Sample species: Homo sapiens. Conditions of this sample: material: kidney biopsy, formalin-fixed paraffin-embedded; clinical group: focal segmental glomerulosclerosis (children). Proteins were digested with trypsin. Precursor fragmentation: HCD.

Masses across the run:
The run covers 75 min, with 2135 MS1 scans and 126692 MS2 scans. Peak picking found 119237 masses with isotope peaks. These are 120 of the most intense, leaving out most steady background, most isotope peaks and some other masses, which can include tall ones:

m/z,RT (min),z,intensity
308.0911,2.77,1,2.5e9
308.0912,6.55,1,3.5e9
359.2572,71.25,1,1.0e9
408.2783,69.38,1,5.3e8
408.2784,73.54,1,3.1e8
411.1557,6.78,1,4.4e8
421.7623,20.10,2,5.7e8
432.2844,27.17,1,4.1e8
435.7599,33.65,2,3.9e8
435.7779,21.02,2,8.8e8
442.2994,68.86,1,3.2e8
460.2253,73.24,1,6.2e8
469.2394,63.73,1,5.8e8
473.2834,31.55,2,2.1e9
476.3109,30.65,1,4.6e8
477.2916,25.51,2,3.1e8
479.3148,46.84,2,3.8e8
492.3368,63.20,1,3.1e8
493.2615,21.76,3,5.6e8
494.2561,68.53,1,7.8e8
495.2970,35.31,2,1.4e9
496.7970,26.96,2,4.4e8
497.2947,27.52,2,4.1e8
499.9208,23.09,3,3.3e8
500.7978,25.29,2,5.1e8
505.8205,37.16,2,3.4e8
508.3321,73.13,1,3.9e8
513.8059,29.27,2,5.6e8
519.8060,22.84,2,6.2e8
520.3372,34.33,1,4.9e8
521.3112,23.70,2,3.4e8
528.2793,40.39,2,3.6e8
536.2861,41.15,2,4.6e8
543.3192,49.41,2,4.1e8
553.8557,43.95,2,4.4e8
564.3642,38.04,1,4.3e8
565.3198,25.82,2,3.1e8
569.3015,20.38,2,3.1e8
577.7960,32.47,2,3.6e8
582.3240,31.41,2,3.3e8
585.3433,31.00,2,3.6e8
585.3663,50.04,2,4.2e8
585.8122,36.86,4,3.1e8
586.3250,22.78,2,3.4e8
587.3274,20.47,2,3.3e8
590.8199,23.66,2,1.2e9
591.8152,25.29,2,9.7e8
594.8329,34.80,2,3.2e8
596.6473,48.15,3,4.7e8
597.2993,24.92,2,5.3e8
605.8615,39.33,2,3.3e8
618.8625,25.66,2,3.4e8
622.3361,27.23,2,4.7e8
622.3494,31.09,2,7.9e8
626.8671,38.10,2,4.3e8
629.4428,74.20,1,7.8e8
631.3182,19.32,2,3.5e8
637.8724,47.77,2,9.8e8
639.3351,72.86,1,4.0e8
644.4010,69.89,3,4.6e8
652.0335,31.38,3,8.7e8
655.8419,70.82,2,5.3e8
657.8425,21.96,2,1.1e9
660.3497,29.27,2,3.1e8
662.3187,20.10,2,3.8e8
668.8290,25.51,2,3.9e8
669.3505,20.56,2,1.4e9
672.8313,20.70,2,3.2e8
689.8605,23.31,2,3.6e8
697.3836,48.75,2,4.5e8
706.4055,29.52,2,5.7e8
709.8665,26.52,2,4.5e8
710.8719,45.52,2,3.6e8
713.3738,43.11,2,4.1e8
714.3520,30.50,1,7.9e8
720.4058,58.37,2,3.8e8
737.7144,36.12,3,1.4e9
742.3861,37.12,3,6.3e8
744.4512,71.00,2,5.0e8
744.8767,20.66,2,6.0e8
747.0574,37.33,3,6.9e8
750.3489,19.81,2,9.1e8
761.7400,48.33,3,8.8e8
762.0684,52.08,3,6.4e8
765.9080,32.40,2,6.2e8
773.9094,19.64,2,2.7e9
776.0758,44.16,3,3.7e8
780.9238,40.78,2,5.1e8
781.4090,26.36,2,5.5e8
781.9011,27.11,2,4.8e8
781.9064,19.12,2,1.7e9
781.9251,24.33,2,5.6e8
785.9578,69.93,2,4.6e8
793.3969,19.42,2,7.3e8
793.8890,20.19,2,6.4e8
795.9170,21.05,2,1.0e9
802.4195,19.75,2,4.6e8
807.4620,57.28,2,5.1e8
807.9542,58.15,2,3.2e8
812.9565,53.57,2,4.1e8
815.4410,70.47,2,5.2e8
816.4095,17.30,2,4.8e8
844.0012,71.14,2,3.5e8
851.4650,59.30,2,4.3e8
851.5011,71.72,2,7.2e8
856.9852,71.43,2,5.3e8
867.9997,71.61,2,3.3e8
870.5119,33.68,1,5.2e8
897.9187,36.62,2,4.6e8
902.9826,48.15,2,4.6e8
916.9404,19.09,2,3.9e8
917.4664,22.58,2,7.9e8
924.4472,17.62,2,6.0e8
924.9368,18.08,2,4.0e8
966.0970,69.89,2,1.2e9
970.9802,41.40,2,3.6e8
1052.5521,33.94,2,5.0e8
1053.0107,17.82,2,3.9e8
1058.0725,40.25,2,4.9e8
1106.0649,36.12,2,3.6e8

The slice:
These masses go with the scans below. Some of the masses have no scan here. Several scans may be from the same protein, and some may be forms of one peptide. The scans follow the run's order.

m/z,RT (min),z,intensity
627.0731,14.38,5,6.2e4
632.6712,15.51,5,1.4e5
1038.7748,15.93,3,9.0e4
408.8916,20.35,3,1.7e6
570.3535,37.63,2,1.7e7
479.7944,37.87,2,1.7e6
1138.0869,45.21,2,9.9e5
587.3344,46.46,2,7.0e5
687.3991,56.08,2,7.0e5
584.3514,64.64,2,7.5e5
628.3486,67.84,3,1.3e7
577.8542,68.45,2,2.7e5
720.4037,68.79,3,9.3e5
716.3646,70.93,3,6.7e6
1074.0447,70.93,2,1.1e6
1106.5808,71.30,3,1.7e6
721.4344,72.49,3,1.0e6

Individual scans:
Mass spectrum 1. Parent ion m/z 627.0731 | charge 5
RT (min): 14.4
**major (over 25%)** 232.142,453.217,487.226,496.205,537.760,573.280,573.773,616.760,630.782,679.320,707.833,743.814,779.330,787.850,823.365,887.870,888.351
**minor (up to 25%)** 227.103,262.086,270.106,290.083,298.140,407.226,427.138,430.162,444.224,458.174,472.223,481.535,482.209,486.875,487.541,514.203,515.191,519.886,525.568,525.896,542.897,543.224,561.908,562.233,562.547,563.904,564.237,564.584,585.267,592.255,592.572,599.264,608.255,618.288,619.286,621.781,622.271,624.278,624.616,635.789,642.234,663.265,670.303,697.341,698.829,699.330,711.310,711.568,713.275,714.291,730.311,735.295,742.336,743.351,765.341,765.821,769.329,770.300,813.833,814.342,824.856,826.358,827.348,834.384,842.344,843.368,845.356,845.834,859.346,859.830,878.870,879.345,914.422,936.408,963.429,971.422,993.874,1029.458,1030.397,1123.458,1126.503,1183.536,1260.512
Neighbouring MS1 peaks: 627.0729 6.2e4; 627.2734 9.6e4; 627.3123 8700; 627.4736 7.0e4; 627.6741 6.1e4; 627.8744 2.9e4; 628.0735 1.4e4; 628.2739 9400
Suggested sequence: C(+57.02)EHSQALHC(+57.02)HPEAC(+57.02)GPDATC(+57.02)VNRPDGR
How sure: high
From: Basement membrane-specific heparan sulfate proteoglycan core protein (HSPG2, P98160)
Peak assignments: 227.10 [int. PE]; 232.14 [y_2]; 262.09 [a_2]; 290.08 [b_2]; 298.14 [int. PEA]; 407.23 [y_7^2]; 427.14 [b_3]; 444.22 [y_4]; 453.22 [y_12^3]; 458.17 [int. PEAC(+57.02)]; 472.22 [y_13^3]; 482.21 [b_8^2]; 487.23 [y_8^2]; 496.21 [b_12^3]; 515.19 [int. PEAC(+57.02)G]; 519.89 [b_13^3]; 525.57 [y_14^3]; 537.76 [y_9^2]; 562.23 [b_9^2]; 573.28 [y_10^2]; 592.26 [y_16^3]; 621.78 [y_11-H2O^2]; 622.27 [y_11-NH3^2]; 624.62 [y_17^3]; 630.78 [y_11^2]; 642.23 [b_5]; 670.30 [y_18^3]; 679.32 [y_12^2]; 697.34 [y_6-NH3]; 698.83 [y_13-H2O^2]; 699.33 [y_13-NH3^2]; 707.83 [y_13^2]; 713.28 [b_6]; 735.30 [b_12-NH3^2]; 743.81 [b_12^2]; 769.33 [y_20^3]; 770.30 [b_13-H2O^2]; 779.33 [b_13^2]; 787.85 [y_14^2]; 814.34 [y_15-H2O^2]; 823.37 [y_15^2]; 826.36 [b_7]; 859.35 [b_14^2]; 878.87 [y_16-H2O^2]; 879.35 [b_15-NH3^2]; 887.87 [y_16^2]; 936.41 [y_17^2]; 963.43 [b_8]; 993.87 [b_17^2]; 1123.46 [b_9]; 1260.51 [b_10]

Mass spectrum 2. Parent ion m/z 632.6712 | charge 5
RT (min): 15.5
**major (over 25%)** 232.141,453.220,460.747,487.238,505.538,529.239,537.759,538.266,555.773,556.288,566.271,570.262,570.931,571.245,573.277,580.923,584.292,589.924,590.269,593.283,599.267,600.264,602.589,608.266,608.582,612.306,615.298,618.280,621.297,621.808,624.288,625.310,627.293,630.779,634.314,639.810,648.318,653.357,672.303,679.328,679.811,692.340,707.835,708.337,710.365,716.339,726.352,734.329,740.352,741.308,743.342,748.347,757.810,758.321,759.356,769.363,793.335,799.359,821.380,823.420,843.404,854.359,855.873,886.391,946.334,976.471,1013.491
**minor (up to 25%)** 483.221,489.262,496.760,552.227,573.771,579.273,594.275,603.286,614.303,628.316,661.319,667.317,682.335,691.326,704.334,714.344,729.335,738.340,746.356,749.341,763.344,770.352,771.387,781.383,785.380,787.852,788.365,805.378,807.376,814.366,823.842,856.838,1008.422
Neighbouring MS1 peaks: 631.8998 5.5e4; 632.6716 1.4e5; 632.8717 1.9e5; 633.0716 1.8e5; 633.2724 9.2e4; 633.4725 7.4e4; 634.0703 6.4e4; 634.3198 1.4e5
Suggested sequence: unidentified

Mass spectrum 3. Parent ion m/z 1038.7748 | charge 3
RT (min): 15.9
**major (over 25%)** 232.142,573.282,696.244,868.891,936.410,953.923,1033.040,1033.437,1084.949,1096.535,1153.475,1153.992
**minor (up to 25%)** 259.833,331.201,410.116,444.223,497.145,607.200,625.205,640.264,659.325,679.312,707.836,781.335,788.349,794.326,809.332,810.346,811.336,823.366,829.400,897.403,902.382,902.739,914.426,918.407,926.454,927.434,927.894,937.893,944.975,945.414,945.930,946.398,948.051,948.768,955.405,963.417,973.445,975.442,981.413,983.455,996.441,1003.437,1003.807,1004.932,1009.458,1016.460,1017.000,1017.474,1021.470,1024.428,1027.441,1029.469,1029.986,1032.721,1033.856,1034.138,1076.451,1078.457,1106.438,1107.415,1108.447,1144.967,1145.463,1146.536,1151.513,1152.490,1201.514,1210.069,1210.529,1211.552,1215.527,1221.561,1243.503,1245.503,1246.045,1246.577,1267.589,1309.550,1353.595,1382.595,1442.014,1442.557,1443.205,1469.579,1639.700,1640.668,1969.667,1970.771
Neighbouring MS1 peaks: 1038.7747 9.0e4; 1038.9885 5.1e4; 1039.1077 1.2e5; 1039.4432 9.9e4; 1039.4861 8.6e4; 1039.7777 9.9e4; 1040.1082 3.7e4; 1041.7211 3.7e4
Against scan 1, this peptide measures about 17.03 Da lighter. Recurring here: scan 1's y_2, y_4, y_10^2, y_12^2, y_13^2, y_15^2 and y_17^2. Shifted by that mass: that scan's b_3 to 410.12, b_5 to 625.21, b_6 to 696.24, b_7 to 809.33, b_8 to 946.40.
Suggested sequence: C(+39.99)EHSQALHC(+57.02)HPEAC(+57.02)GPDATC(+57.02)VNRPDGR
How sure: medium
From: Basement membrane-specific heparan sulfate proteoglycan core protein (HSPG2, P98160), if the peptide is right
Peak assignments: 232.14 [y_2]; 410.12 [b_3]; 444.22 [y_4]; 497.15 [b_4]; 573.28 [y_10^2]; 607.20 [b_5-H2O]; 625.21 [b_5]; 679.31 [y_12^2]; 696.24 [b_6]; 707.84 [y_13^2]; 781.34 [a_7]; 809.33 [b_7]; 823.37 [y_15^2]; 927.89 [y_17-NH3^2]; 936.41 [y_17^2]; 946.40 [b_8]; 973.45 [y_8]; 996.44 [y_18-NH3^2]; 1004.93 [y_18^2]; 1076.45 [y_19-NH3^2]; 1084.95 [y_19^2]; 1144.97 [y_20-NH3^2]; 1145.46 [y_20-NH3^2 iso1]; 1153.48 [y_20^2]; 1201.51 [y_21-NH3^2]; 1309.55 [y_23^2]; 1469.58 [b_12]

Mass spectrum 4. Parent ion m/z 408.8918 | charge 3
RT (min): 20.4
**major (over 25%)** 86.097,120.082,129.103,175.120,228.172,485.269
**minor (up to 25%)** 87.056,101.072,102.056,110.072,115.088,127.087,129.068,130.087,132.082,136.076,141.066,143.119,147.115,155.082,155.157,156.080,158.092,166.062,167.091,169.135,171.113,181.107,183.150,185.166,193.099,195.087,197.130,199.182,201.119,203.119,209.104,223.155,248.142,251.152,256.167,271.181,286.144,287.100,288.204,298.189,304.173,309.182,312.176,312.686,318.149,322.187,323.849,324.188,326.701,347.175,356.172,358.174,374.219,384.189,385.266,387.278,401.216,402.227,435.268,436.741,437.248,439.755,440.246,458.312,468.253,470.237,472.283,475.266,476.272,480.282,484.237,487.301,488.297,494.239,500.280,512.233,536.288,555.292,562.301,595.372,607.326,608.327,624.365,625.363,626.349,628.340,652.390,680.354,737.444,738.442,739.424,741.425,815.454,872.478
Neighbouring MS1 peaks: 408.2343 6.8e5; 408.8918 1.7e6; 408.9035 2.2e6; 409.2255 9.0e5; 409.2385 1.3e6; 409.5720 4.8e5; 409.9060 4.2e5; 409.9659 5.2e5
Suggested sequence: (+57.02)-AFAHLQVPER
How sure: medium
From: Basement membrane-specific heparan sulfate proteoglycan core protein (HSPG2, P98160), if the peptide is right
Peak assignments: 86.10 [imm(L/I)]; 101.07 [a_1]; 102.06 [imm(E)]; 110.07 [imm(H)]; 120.08 [imm(F)]; 129.07 [b_1]; 158.09 [y_1-NH3]; 175.12 [y_1]; 248.14 [a_2]; 322.19 [int. AHL]; 347.18 [b_3]; 356.17 [int. FAH]; 384.19 [y_3-NH3]; 401.22 [y_3]; 475.27 [y_8^2]; 484.24 [b_4]; 500.28 [y_4]; 628.34 [y_5]; 741.43 [y_6]

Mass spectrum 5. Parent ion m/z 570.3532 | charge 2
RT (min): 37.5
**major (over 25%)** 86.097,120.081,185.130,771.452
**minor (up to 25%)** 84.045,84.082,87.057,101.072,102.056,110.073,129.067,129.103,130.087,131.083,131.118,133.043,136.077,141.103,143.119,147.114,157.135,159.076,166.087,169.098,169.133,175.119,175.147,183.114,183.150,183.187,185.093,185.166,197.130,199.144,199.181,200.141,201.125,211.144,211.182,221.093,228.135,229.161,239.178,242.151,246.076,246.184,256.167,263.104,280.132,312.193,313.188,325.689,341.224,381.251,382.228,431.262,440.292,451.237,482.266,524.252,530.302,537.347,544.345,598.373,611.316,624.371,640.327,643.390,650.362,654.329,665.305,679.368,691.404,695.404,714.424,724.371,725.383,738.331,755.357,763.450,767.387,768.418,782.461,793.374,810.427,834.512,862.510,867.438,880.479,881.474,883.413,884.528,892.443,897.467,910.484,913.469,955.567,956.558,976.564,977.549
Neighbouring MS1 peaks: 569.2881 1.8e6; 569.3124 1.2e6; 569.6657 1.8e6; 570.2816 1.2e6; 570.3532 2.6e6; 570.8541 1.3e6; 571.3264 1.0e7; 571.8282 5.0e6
Suggested sequence: ALALGALQNIR
How sure: high
From: Collagen alpha-1(XII) chain (COL12A1, Q99715)
Peak assignments: 84.05 [imm(Q-NH3)]; 86.10 [imm(L/I)]; 87.06 [imm(N)]; 101.07 [imm(Q)]; 157.14 [a_2]; 175.12 [y_1]; 185.13 [b_2]; 242.15 [int. ALG]; 256.17 [b_3]; 313.19 [int. ALQ]; 530.30 [y_4]; 643.39 [y_5]; 714.42 [y_6]; 771.45 [y_7]; 884.53 [y_8]; 955.57 [y_9]

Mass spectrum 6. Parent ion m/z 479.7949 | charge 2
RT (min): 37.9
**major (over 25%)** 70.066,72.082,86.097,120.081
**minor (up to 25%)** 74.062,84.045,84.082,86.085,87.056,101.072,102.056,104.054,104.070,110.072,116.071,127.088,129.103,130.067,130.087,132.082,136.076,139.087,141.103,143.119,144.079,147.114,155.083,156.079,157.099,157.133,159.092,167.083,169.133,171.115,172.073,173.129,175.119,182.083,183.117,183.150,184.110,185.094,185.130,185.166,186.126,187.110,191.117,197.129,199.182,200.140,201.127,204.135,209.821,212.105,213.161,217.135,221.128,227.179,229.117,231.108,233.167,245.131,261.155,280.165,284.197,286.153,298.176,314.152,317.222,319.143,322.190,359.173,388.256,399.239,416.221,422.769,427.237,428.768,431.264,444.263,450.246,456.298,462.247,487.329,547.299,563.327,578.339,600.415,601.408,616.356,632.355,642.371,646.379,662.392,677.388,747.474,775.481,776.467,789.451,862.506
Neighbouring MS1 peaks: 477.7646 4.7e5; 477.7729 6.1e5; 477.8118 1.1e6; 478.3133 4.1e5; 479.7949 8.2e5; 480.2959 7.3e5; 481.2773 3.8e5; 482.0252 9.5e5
Suggested sequence: (+57.02)-GPFLVALGK
How sure: fairly high
From: PDZ and LIM domain protein 5 (PDLIM5, Q96HC4)
Peak assignments: 70.07 [imm(P)]; 72.08 [imm(V)]; 84.08 [imm(K-NH3)]; 86.10 [imm(L/I)]; 87.06 [a_1]; 120.08 [imm(F)]; 129.10 [y_1-H2O]; 130.09 [y_1-NH3]; 143.12 [int. VA-CO]; 147.11 [y_1]; 157.13 [int. AL-CO]; 171.12 [int. VA]; 184.11 [a_2]; 185.13 [int. AL]; 185.17 [int. LV-CO]; 186.13 [y_2-H2O]; 187.11 [y_2-NH3]; 204.14 [y_2]; 212.11 [b_2]; 213.16 [int. LV]; 217.14 [int. PF-CO]; 245.13 [int. PF]; 284.20 [int. LVA]; 317.22 [y_3]; 359.17 [b_3]; 388.26 [y_4]; 422.77 [y_8^2]; 431.26 [int. FLVA]; 487.33 [y_5]; 600.42 [y_6]; 642.37 [b_6]; 747.47 [y_7]

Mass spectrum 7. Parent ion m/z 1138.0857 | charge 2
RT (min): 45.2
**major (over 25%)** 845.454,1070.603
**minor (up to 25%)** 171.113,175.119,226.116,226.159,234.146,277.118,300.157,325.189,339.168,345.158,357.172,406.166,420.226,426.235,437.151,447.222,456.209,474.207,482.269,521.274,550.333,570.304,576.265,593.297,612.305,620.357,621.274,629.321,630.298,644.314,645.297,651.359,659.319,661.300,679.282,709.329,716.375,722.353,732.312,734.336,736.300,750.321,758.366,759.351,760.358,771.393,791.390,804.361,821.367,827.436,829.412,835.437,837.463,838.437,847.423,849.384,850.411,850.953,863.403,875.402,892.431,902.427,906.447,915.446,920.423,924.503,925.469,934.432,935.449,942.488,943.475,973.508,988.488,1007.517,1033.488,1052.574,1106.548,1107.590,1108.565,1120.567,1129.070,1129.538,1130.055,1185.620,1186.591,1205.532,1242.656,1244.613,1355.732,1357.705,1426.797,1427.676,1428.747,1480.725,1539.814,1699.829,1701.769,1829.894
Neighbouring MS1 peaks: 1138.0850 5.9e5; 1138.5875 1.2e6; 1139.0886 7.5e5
Suggested sequence: AVEFEC(+57.02)LALGDPKPQVTWSK
How sure: high
From: Basement membrane-specific heparan sulfate proteoglycan core protein (HSPG2, P98160)
Peak assignments: 171.11 [b_2]; 234.15 [y_2]; 277.12 [int. EF]; 300.16 [b_3]; 325.19 [int. PQV]; 345.16 [int. C(+57.02)LA]; 420.23 [y_3]; 426.24 [int. PQVT]; 437.15 [int. FEC(+57.02)]; 447.22 [b_4]; 474.21 [int. EC(+57.02)LA]; 521.27 [y_4]; 550.33 [int. PKPQV]; 576.27 [b_5]; 736.30 [b_6]; 827.44 [y_7-H2O]; 845.45 [y_7]; 849.38 [b_7]; 892.43 [a_8]; 906.45 [y_16-NH3^2]; 920.42 [b_8]; 1070.60 [y_9]; 1129.07 [precursor-H2O^2]; 1185.62 [y_10]; 1242.66 [y_11]; 1355.73 [y_12]

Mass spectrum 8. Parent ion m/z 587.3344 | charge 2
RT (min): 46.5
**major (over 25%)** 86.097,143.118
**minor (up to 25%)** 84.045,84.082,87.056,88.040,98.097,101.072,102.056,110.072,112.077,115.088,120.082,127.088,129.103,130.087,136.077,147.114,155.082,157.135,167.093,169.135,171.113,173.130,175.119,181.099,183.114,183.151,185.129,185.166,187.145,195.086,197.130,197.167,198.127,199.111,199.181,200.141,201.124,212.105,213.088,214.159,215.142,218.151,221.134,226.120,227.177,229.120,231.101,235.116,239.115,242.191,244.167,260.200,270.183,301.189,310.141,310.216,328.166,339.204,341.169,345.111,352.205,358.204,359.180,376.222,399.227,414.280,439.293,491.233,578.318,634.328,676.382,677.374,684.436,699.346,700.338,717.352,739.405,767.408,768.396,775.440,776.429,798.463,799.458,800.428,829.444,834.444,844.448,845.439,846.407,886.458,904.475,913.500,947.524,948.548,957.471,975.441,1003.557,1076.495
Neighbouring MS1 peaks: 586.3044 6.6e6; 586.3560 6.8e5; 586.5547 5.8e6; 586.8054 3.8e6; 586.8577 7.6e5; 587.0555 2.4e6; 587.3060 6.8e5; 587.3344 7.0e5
Suggested sequence: (+57.02)-IVEVFDIGPK
How sure: medium
From: Collagen alpha-1(XII) chain (COL12A1, Q99715), if the peptide is right
Peak assignments: 84.05 [imm(E-H2O)]; 84.08 [imm(K-NH3)]; 86.10 [imm(L/I)]; 88.04 [imm(D)]; 102.06 [imm(E)]; 120.08 [imm(F)]; 127.09 [int. GP-CO]; 129.10 [y_1-H2O]; 130.09 [y_1-NH3]; 143.12 [a_1]; 147.11 [y_1]; 155.08 [int. GP]; 171.11 [b_1]; 201.12 [int. VE-CO]; 229.12 [int. VE]; 242.19 [a_2]; 244.17 [y_2]; 270.18 [b_2]; 301.19 [y_3]; 399.23 [b_3]; 775.44 [y_7]; 1003.56 [y_9]

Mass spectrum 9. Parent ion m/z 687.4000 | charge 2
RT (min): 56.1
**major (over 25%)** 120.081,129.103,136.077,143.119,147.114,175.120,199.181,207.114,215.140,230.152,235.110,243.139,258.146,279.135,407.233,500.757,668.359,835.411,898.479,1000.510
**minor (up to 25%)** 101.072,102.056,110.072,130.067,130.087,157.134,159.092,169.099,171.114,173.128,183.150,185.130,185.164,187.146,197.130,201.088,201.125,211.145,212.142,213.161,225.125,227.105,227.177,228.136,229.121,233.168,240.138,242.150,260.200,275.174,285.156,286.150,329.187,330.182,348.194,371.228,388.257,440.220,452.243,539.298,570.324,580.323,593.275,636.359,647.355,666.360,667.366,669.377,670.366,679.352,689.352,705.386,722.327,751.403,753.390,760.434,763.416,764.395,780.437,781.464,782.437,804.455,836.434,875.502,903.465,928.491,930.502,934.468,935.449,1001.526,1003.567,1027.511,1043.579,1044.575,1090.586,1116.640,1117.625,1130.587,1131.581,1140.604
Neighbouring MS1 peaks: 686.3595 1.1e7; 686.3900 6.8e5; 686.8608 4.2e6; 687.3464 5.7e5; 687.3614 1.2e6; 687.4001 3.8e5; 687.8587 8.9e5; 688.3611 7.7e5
Suggested sequence: (+57.02)-SLLQAVANLPYK
How sure: medium
From: Collagen alpha-1(XII) chain (COL12A1, Q99715), if the peptide is right
Peak assignments: 101.07 [imm(Q)]; 129.10 [y_1-H2O]; 130.09 [y_1-NH3]; 136.08 [imm(Y)]; 147.11 [y_1]; 230.15 [a_2]; 240.14 [b_2-H2O]; 258.15 [b_2]; 371.23 [b_3]; 407.23 [y_3]; 570.32 [b_5]; 705.39 [y_6]; 804.46 [y_7]; 875.50 [y_8]; 1003.57 [y_9]; 1116.64 [y_10]

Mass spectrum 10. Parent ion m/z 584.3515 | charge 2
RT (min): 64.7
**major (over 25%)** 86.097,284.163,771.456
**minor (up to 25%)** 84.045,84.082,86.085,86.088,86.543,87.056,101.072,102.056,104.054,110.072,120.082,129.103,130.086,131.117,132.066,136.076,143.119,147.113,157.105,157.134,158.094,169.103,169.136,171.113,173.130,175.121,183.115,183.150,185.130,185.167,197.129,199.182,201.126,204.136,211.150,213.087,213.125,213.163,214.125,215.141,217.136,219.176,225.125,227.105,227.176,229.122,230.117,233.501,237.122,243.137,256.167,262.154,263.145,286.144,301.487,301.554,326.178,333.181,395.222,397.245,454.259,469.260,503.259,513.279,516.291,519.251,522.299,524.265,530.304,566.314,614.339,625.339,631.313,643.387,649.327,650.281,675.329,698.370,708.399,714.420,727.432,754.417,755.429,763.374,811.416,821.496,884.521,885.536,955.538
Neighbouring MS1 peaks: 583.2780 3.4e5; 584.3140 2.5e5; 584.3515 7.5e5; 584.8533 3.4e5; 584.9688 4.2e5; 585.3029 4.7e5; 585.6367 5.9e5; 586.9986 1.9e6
Relative to scan 5, this peptide measures about 28.00 Da heavier. Recurring here: that scan's y_1, y_4, y_5, y_6, y_7 and y_8. Moved by the same mass: scan 5's b_2 to 213.13, b_3 to 284.16.
Suggested sequence: (+27.99)-ALALGALQNIR
How sure: fairly high
From: Collagen alpha-1(XII) chain (COL12A1, Q99715)
Peak assignments: 84.05 [imm(Q-NH3)]; 86.10 [imm(L/I)]; 87.06 [imm(N)]; 101.07 [imm(Q)]; 143.12 [int. LG-CO]; 158.09 [y_1-NH3]; 171.11 [int. LG]; 175.12 [y_1]; 185.13 [a_2]; 213.13 [b_2]; 256.17 [a_3]; 284.16 [b_3]; 397.25 [b_4]; 454.26 [b_5]; 513.28 [y_4-NH3]; 530.30 [y_4]; 643.39 [y_5]; 714.42 [y_6]; 754.42 [y_7-NH3]; 771.46 [y_7]; 884.52 [y_8]

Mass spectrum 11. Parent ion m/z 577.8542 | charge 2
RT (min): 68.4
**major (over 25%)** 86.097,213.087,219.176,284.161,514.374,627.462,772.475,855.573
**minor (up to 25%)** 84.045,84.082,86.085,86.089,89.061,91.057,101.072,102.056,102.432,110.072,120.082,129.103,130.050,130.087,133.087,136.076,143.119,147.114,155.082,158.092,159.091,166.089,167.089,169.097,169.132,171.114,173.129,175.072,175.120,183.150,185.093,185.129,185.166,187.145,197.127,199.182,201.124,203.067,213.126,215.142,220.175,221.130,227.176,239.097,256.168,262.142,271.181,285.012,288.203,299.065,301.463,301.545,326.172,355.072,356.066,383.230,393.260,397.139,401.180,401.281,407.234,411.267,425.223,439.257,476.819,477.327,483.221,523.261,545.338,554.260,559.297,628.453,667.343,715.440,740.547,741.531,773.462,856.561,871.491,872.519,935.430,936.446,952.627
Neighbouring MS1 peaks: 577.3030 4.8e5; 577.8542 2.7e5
Suggested sequence: (+27.99)-ALAVGGLGSIIR
How sure: fairly high
From: Actin-related protein 2/3 complex subunit 5-like protein (ARPC5L, Q9BPX5)
Peak assignments: 86.10 [imm(L/I)]; 158.09 [y_1-NH3]; 175.12 [y_1]; 185.13 [a_2]; 213.13 [b_2]; 256.17 [a_3]; 271.18 [y_2-NH3]; 284.16 [b_3]; 288.20 [y_2]; 383.23 [b_4]; 401.28 [y_3]; 545.34 [y_5]; 715.44 [y_7]; 772.48 [y_8]

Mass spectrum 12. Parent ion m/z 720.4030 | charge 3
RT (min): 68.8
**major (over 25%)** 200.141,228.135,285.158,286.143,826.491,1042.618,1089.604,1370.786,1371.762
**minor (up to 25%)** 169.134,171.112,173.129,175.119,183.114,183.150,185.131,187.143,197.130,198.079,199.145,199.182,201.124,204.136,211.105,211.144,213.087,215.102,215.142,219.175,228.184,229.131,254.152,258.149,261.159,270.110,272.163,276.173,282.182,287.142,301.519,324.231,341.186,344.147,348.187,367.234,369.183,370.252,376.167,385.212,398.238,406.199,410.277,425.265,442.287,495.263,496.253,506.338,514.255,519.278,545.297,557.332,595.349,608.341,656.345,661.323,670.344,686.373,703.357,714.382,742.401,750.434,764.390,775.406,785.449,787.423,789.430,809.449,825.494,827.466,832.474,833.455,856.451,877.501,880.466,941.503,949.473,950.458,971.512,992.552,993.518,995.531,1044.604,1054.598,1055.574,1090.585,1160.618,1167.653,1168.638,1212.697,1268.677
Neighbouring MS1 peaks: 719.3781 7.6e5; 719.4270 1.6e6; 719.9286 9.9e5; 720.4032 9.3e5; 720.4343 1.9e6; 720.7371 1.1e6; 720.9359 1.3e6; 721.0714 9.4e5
Suggested sequence: (+57.02)-LDVEFKPLAPDGVLLFSGGK
How sure: fairly high
From: Basement membrane-specific heparan sulfate proteoglycan core protein (HSPG2, P98160)
Peak assignments: 171.11 [b_1]; 204.14 [y_2]; 258.15 [a_2]; 261.16 [y_3]; 270.11 [int. PDG]; 282.18 [int. PLA]; 286.14 [b_2]; 344.15 [int. DVE]; 348.19 [y_4]; 369.18 [int. PDGV]; 385.21 [b_3]; 410.28 [int. KPLA]; 495.26 [y_5]; 496.25 [b_4-H2O]; 514.26 [b_4]; 545.30 [y_11^2]; 595.35 [int. PDGVLL]; 608.34 [y_6]; 661.32 [b_5]; 670.34 [b_12^2]; 714.38 [precursor-H2O^3]; 789.43 [b_6]; 877.50 [y_9]; 941.50 [b_17-NH3^2]; 992.55 [y_10]; 1089.60 [y_11]; 1160.62 [y_12]; 1167.65 [b_10]; 1370.79 [y_14]

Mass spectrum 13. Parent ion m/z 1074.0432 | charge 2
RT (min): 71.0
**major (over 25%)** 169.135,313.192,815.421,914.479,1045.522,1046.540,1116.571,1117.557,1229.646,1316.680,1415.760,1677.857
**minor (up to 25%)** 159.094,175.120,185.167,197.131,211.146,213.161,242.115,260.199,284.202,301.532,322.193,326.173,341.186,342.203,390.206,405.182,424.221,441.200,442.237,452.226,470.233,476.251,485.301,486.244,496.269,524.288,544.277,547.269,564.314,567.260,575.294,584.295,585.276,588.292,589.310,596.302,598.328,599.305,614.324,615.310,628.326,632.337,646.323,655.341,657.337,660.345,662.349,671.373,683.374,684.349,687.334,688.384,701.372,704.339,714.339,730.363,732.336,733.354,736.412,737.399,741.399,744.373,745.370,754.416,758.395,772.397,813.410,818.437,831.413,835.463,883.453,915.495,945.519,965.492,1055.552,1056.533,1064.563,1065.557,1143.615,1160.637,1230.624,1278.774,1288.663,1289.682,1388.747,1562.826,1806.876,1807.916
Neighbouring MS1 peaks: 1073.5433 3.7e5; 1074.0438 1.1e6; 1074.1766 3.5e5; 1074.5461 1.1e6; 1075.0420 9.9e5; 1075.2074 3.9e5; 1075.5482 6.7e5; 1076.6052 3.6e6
Suggested sequence: SGPVEDFVSLAMVGGHLEFR
How sure: high
From: Basement membrane-specific heparan sulfate proteoglycan core protein (HSPG2, P98160)
Peak assignments: 175.12 [y_1]; 242.12 [b_3]; 322.19 [y_2]; 326.17 [int. PVE]; 341.19 [b_4]; 390.21 [int. LEF]; 441.20 [int. PVED]; 470.23 [b_5]; 564.31 [y_4]; 683.37 [y_5-H2O]; 684.35 [y_5-NH3]; 687.33 [int. PVEDFV]; 701.37 [y_5]; 732.34 [b_7]; 758.40 [y_6]; 815.42 [y_7]; 914.48 [y_8]; 1045.52 [y_9]; 1116.57 [y_10]; 1229.65 [y_11]; 1316.68 [y_12]; 1415.76 [y_13]; 1562.83 [y_14]; 1677.86 [y_15]; 1806.88 [y_16]

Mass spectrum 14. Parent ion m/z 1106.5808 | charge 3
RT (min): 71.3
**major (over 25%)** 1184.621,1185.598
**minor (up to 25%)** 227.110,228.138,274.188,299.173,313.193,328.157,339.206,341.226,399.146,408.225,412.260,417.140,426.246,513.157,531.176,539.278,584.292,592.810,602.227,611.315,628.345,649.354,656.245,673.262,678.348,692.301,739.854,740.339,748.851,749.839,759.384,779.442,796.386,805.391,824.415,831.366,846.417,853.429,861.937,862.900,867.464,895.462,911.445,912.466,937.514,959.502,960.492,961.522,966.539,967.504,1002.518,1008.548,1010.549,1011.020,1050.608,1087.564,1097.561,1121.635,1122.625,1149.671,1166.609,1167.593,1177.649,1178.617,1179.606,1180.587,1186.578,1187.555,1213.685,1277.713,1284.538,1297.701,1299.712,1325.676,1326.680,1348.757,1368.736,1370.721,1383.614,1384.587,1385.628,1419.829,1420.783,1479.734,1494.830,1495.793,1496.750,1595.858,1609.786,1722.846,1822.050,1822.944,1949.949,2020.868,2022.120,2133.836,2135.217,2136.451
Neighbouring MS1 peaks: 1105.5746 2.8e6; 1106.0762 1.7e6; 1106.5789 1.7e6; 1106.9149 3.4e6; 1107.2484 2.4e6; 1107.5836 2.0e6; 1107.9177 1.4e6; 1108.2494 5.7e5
Suggested sequence: C(+39.99)TATNAAGTTQSHVLLLVQALPQISMPQEVR
How sure: medium
From: Basement membrane-specific heparan sulfate proteoglycan core protein (HSPG2, P98160), if the peptide is right
Peak assignments: 228.14 [int. VQ]; 274.19 [y_2]; 299.17 [int. VQA]; 339.21 [int. LPQ]; 412.26 [int. LVQA]; 417.14 [b_4]; 531.18 [b_5]; 584.29 [y_10-NH3^2]; 592.81 [y_10^2]; 602.23 [b_6]; 611.32 [y_5-NH3]; 628.35 [y_5]; 649.35 [y_11^2]; 656.25 [b_7-NH3]; 673.26 [b_7]; 692.30 [b_14^2]; 740.34 [b_15-NH3^2]; 748.85 [b_15^2]; 759.38 [y_6]; 796.39 [b_16-H2O^2]; 805.39 [b_16^2]; 846.42 [y_7]; 853.43 [b_17-NH3^2]; 861.94 [b_17^2]; 911.45 [b_18^2]; 959.50 [y_8]; 1011.02 [b_20^2]; 1087.56 [y_9]; 1166.61 [y_10-H2O]; 1167.59 [y_10-NH3]; 1184.62 [y_10]; 1284.54 [b_13]; 1297.70 [y_11]; 1368.74 [y_12]; 1383.61 [b_14]; 1479.73 [y_13-NH3]; 1595.86 [y_14]; 1609.79 [b_16]; 1722.85 [b_17]; 1822.05 [y_16]; 1949.95 [b_19]

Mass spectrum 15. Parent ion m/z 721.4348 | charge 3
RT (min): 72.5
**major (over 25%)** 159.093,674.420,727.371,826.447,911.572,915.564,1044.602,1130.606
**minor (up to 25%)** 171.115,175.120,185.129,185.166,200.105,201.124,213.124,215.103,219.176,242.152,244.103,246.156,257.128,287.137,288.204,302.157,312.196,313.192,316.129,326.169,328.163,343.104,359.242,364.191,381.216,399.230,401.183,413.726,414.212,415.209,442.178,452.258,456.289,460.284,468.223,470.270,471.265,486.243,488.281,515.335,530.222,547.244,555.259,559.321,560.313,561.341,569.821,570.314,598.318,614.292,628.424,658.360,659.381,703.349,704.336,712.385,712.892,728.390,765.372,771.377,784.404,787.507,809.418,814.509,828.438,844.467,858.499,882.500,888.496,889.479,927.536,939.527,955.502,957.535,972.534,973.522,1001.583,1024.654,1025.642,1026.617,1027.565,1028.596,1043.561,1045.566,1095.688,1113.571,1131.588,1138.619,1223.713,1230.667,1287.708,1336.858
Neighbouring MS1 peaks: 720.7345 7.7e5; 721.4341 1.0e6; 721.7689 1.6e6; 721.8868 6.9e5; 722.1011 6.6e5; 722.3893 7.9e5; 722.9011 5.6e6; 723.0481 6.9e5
Suggested sequence: (+57.02)-AQASAQLVIQALPSVLINIR
How sure: low
From: Basement membrane-specific heparan sulfate proteoglycan core protein (HSPG2, P98160), if the peptide is right
Peak assignments: 175.12 [y_1]; 257.13 [b_2]; 287.14 [int. QAS]; 288.20 [y_2]; 328.16 [b_3]; 456.29 [y_8^2]; 468.22 [b_5-H2O]; 515.34 [y_4]; 614.29 [b_6]; 628.42 [y_5]; 727.37 [b_7]; 809.42 [b_8-NH3]; 814.51 [y_7]; 826.45 [b_8]; 911.57 [y_8]; 939.53 [b_9]; 1024.65 [y_9]; 1095.69 [y_10]; 1138.62 [b_11]

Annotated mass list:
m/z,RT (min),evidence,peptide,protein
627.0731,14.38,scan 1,C(+57.02)EHSQALHC(+57.02)HPEAC(+57.02)GPDATC(+57.02)VNRPDGR,HSPG2
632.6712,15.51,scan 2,unassigned,-
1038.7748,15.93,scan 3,C(+39.99)EHSQALHC(+57.02)HPEAC(+57.02)GPDATC(+57.02)VNRPDGR (uncertain),"HSPG2, if the peptide is right"
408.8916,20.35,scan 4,(+57.02)-AFAHLQVPER (uncertain),"HSPG2, if the peptide is right"
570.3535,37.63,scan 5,ALALGALQNIR,COL12A1
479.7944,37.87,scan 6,(+57.02)-GPFLVALGK,PDLIM5
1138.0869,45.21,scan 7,AVEFEC(+57.02)LALGDPKPQVTWSK,HSPG2
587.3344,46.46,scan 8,(+57.02)-IVEVFDIGPK (uncertain),"COL12A1, if the peptide is right"
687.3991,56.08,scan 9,(+57.02)-SLLQAVANLPYK (uncertain),"COL12A1, if the peptide is right"
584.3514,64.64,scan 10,(+27.99)-ALALGALQNIR,COL12A1
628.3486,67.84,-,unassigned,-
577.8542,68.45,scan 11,(+27.99)-ALAVGGLGSIIR,ARPC5L
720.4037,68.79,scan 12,(+57.02)-LDVEFKPLAPDGVLLFSGGK,HSPG2
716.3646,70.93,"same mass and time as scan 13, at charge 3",SGPVEDFVSLAMVGGHLEFR,HSPG2
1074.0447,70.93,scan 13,SGPVEDFVSLAMVGGHLEFR,HSPG2
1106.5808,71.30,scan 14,C(+39.99)TATNAAGTTQSHVLLLVQALPQISMPQEVR (uncertain),"HSPG2, if the peptide is right"
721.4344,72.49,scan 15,(+57.02)-AQASAQLVIQALPSVLINIR (uncertain),"HSPG2, if the peptide is right"

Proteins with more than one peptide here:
- Scans 1, 7, 12 and 13: 4 peptides of Basement membrane-specific heparan sulfate proteoglycan core protein (HSPG2, P98160). These scans cover residues 3505-3524, 3880-3906 and 3953-3992 of its 4391 residues. Scans 3, 4, 14 and 15 may belong here too.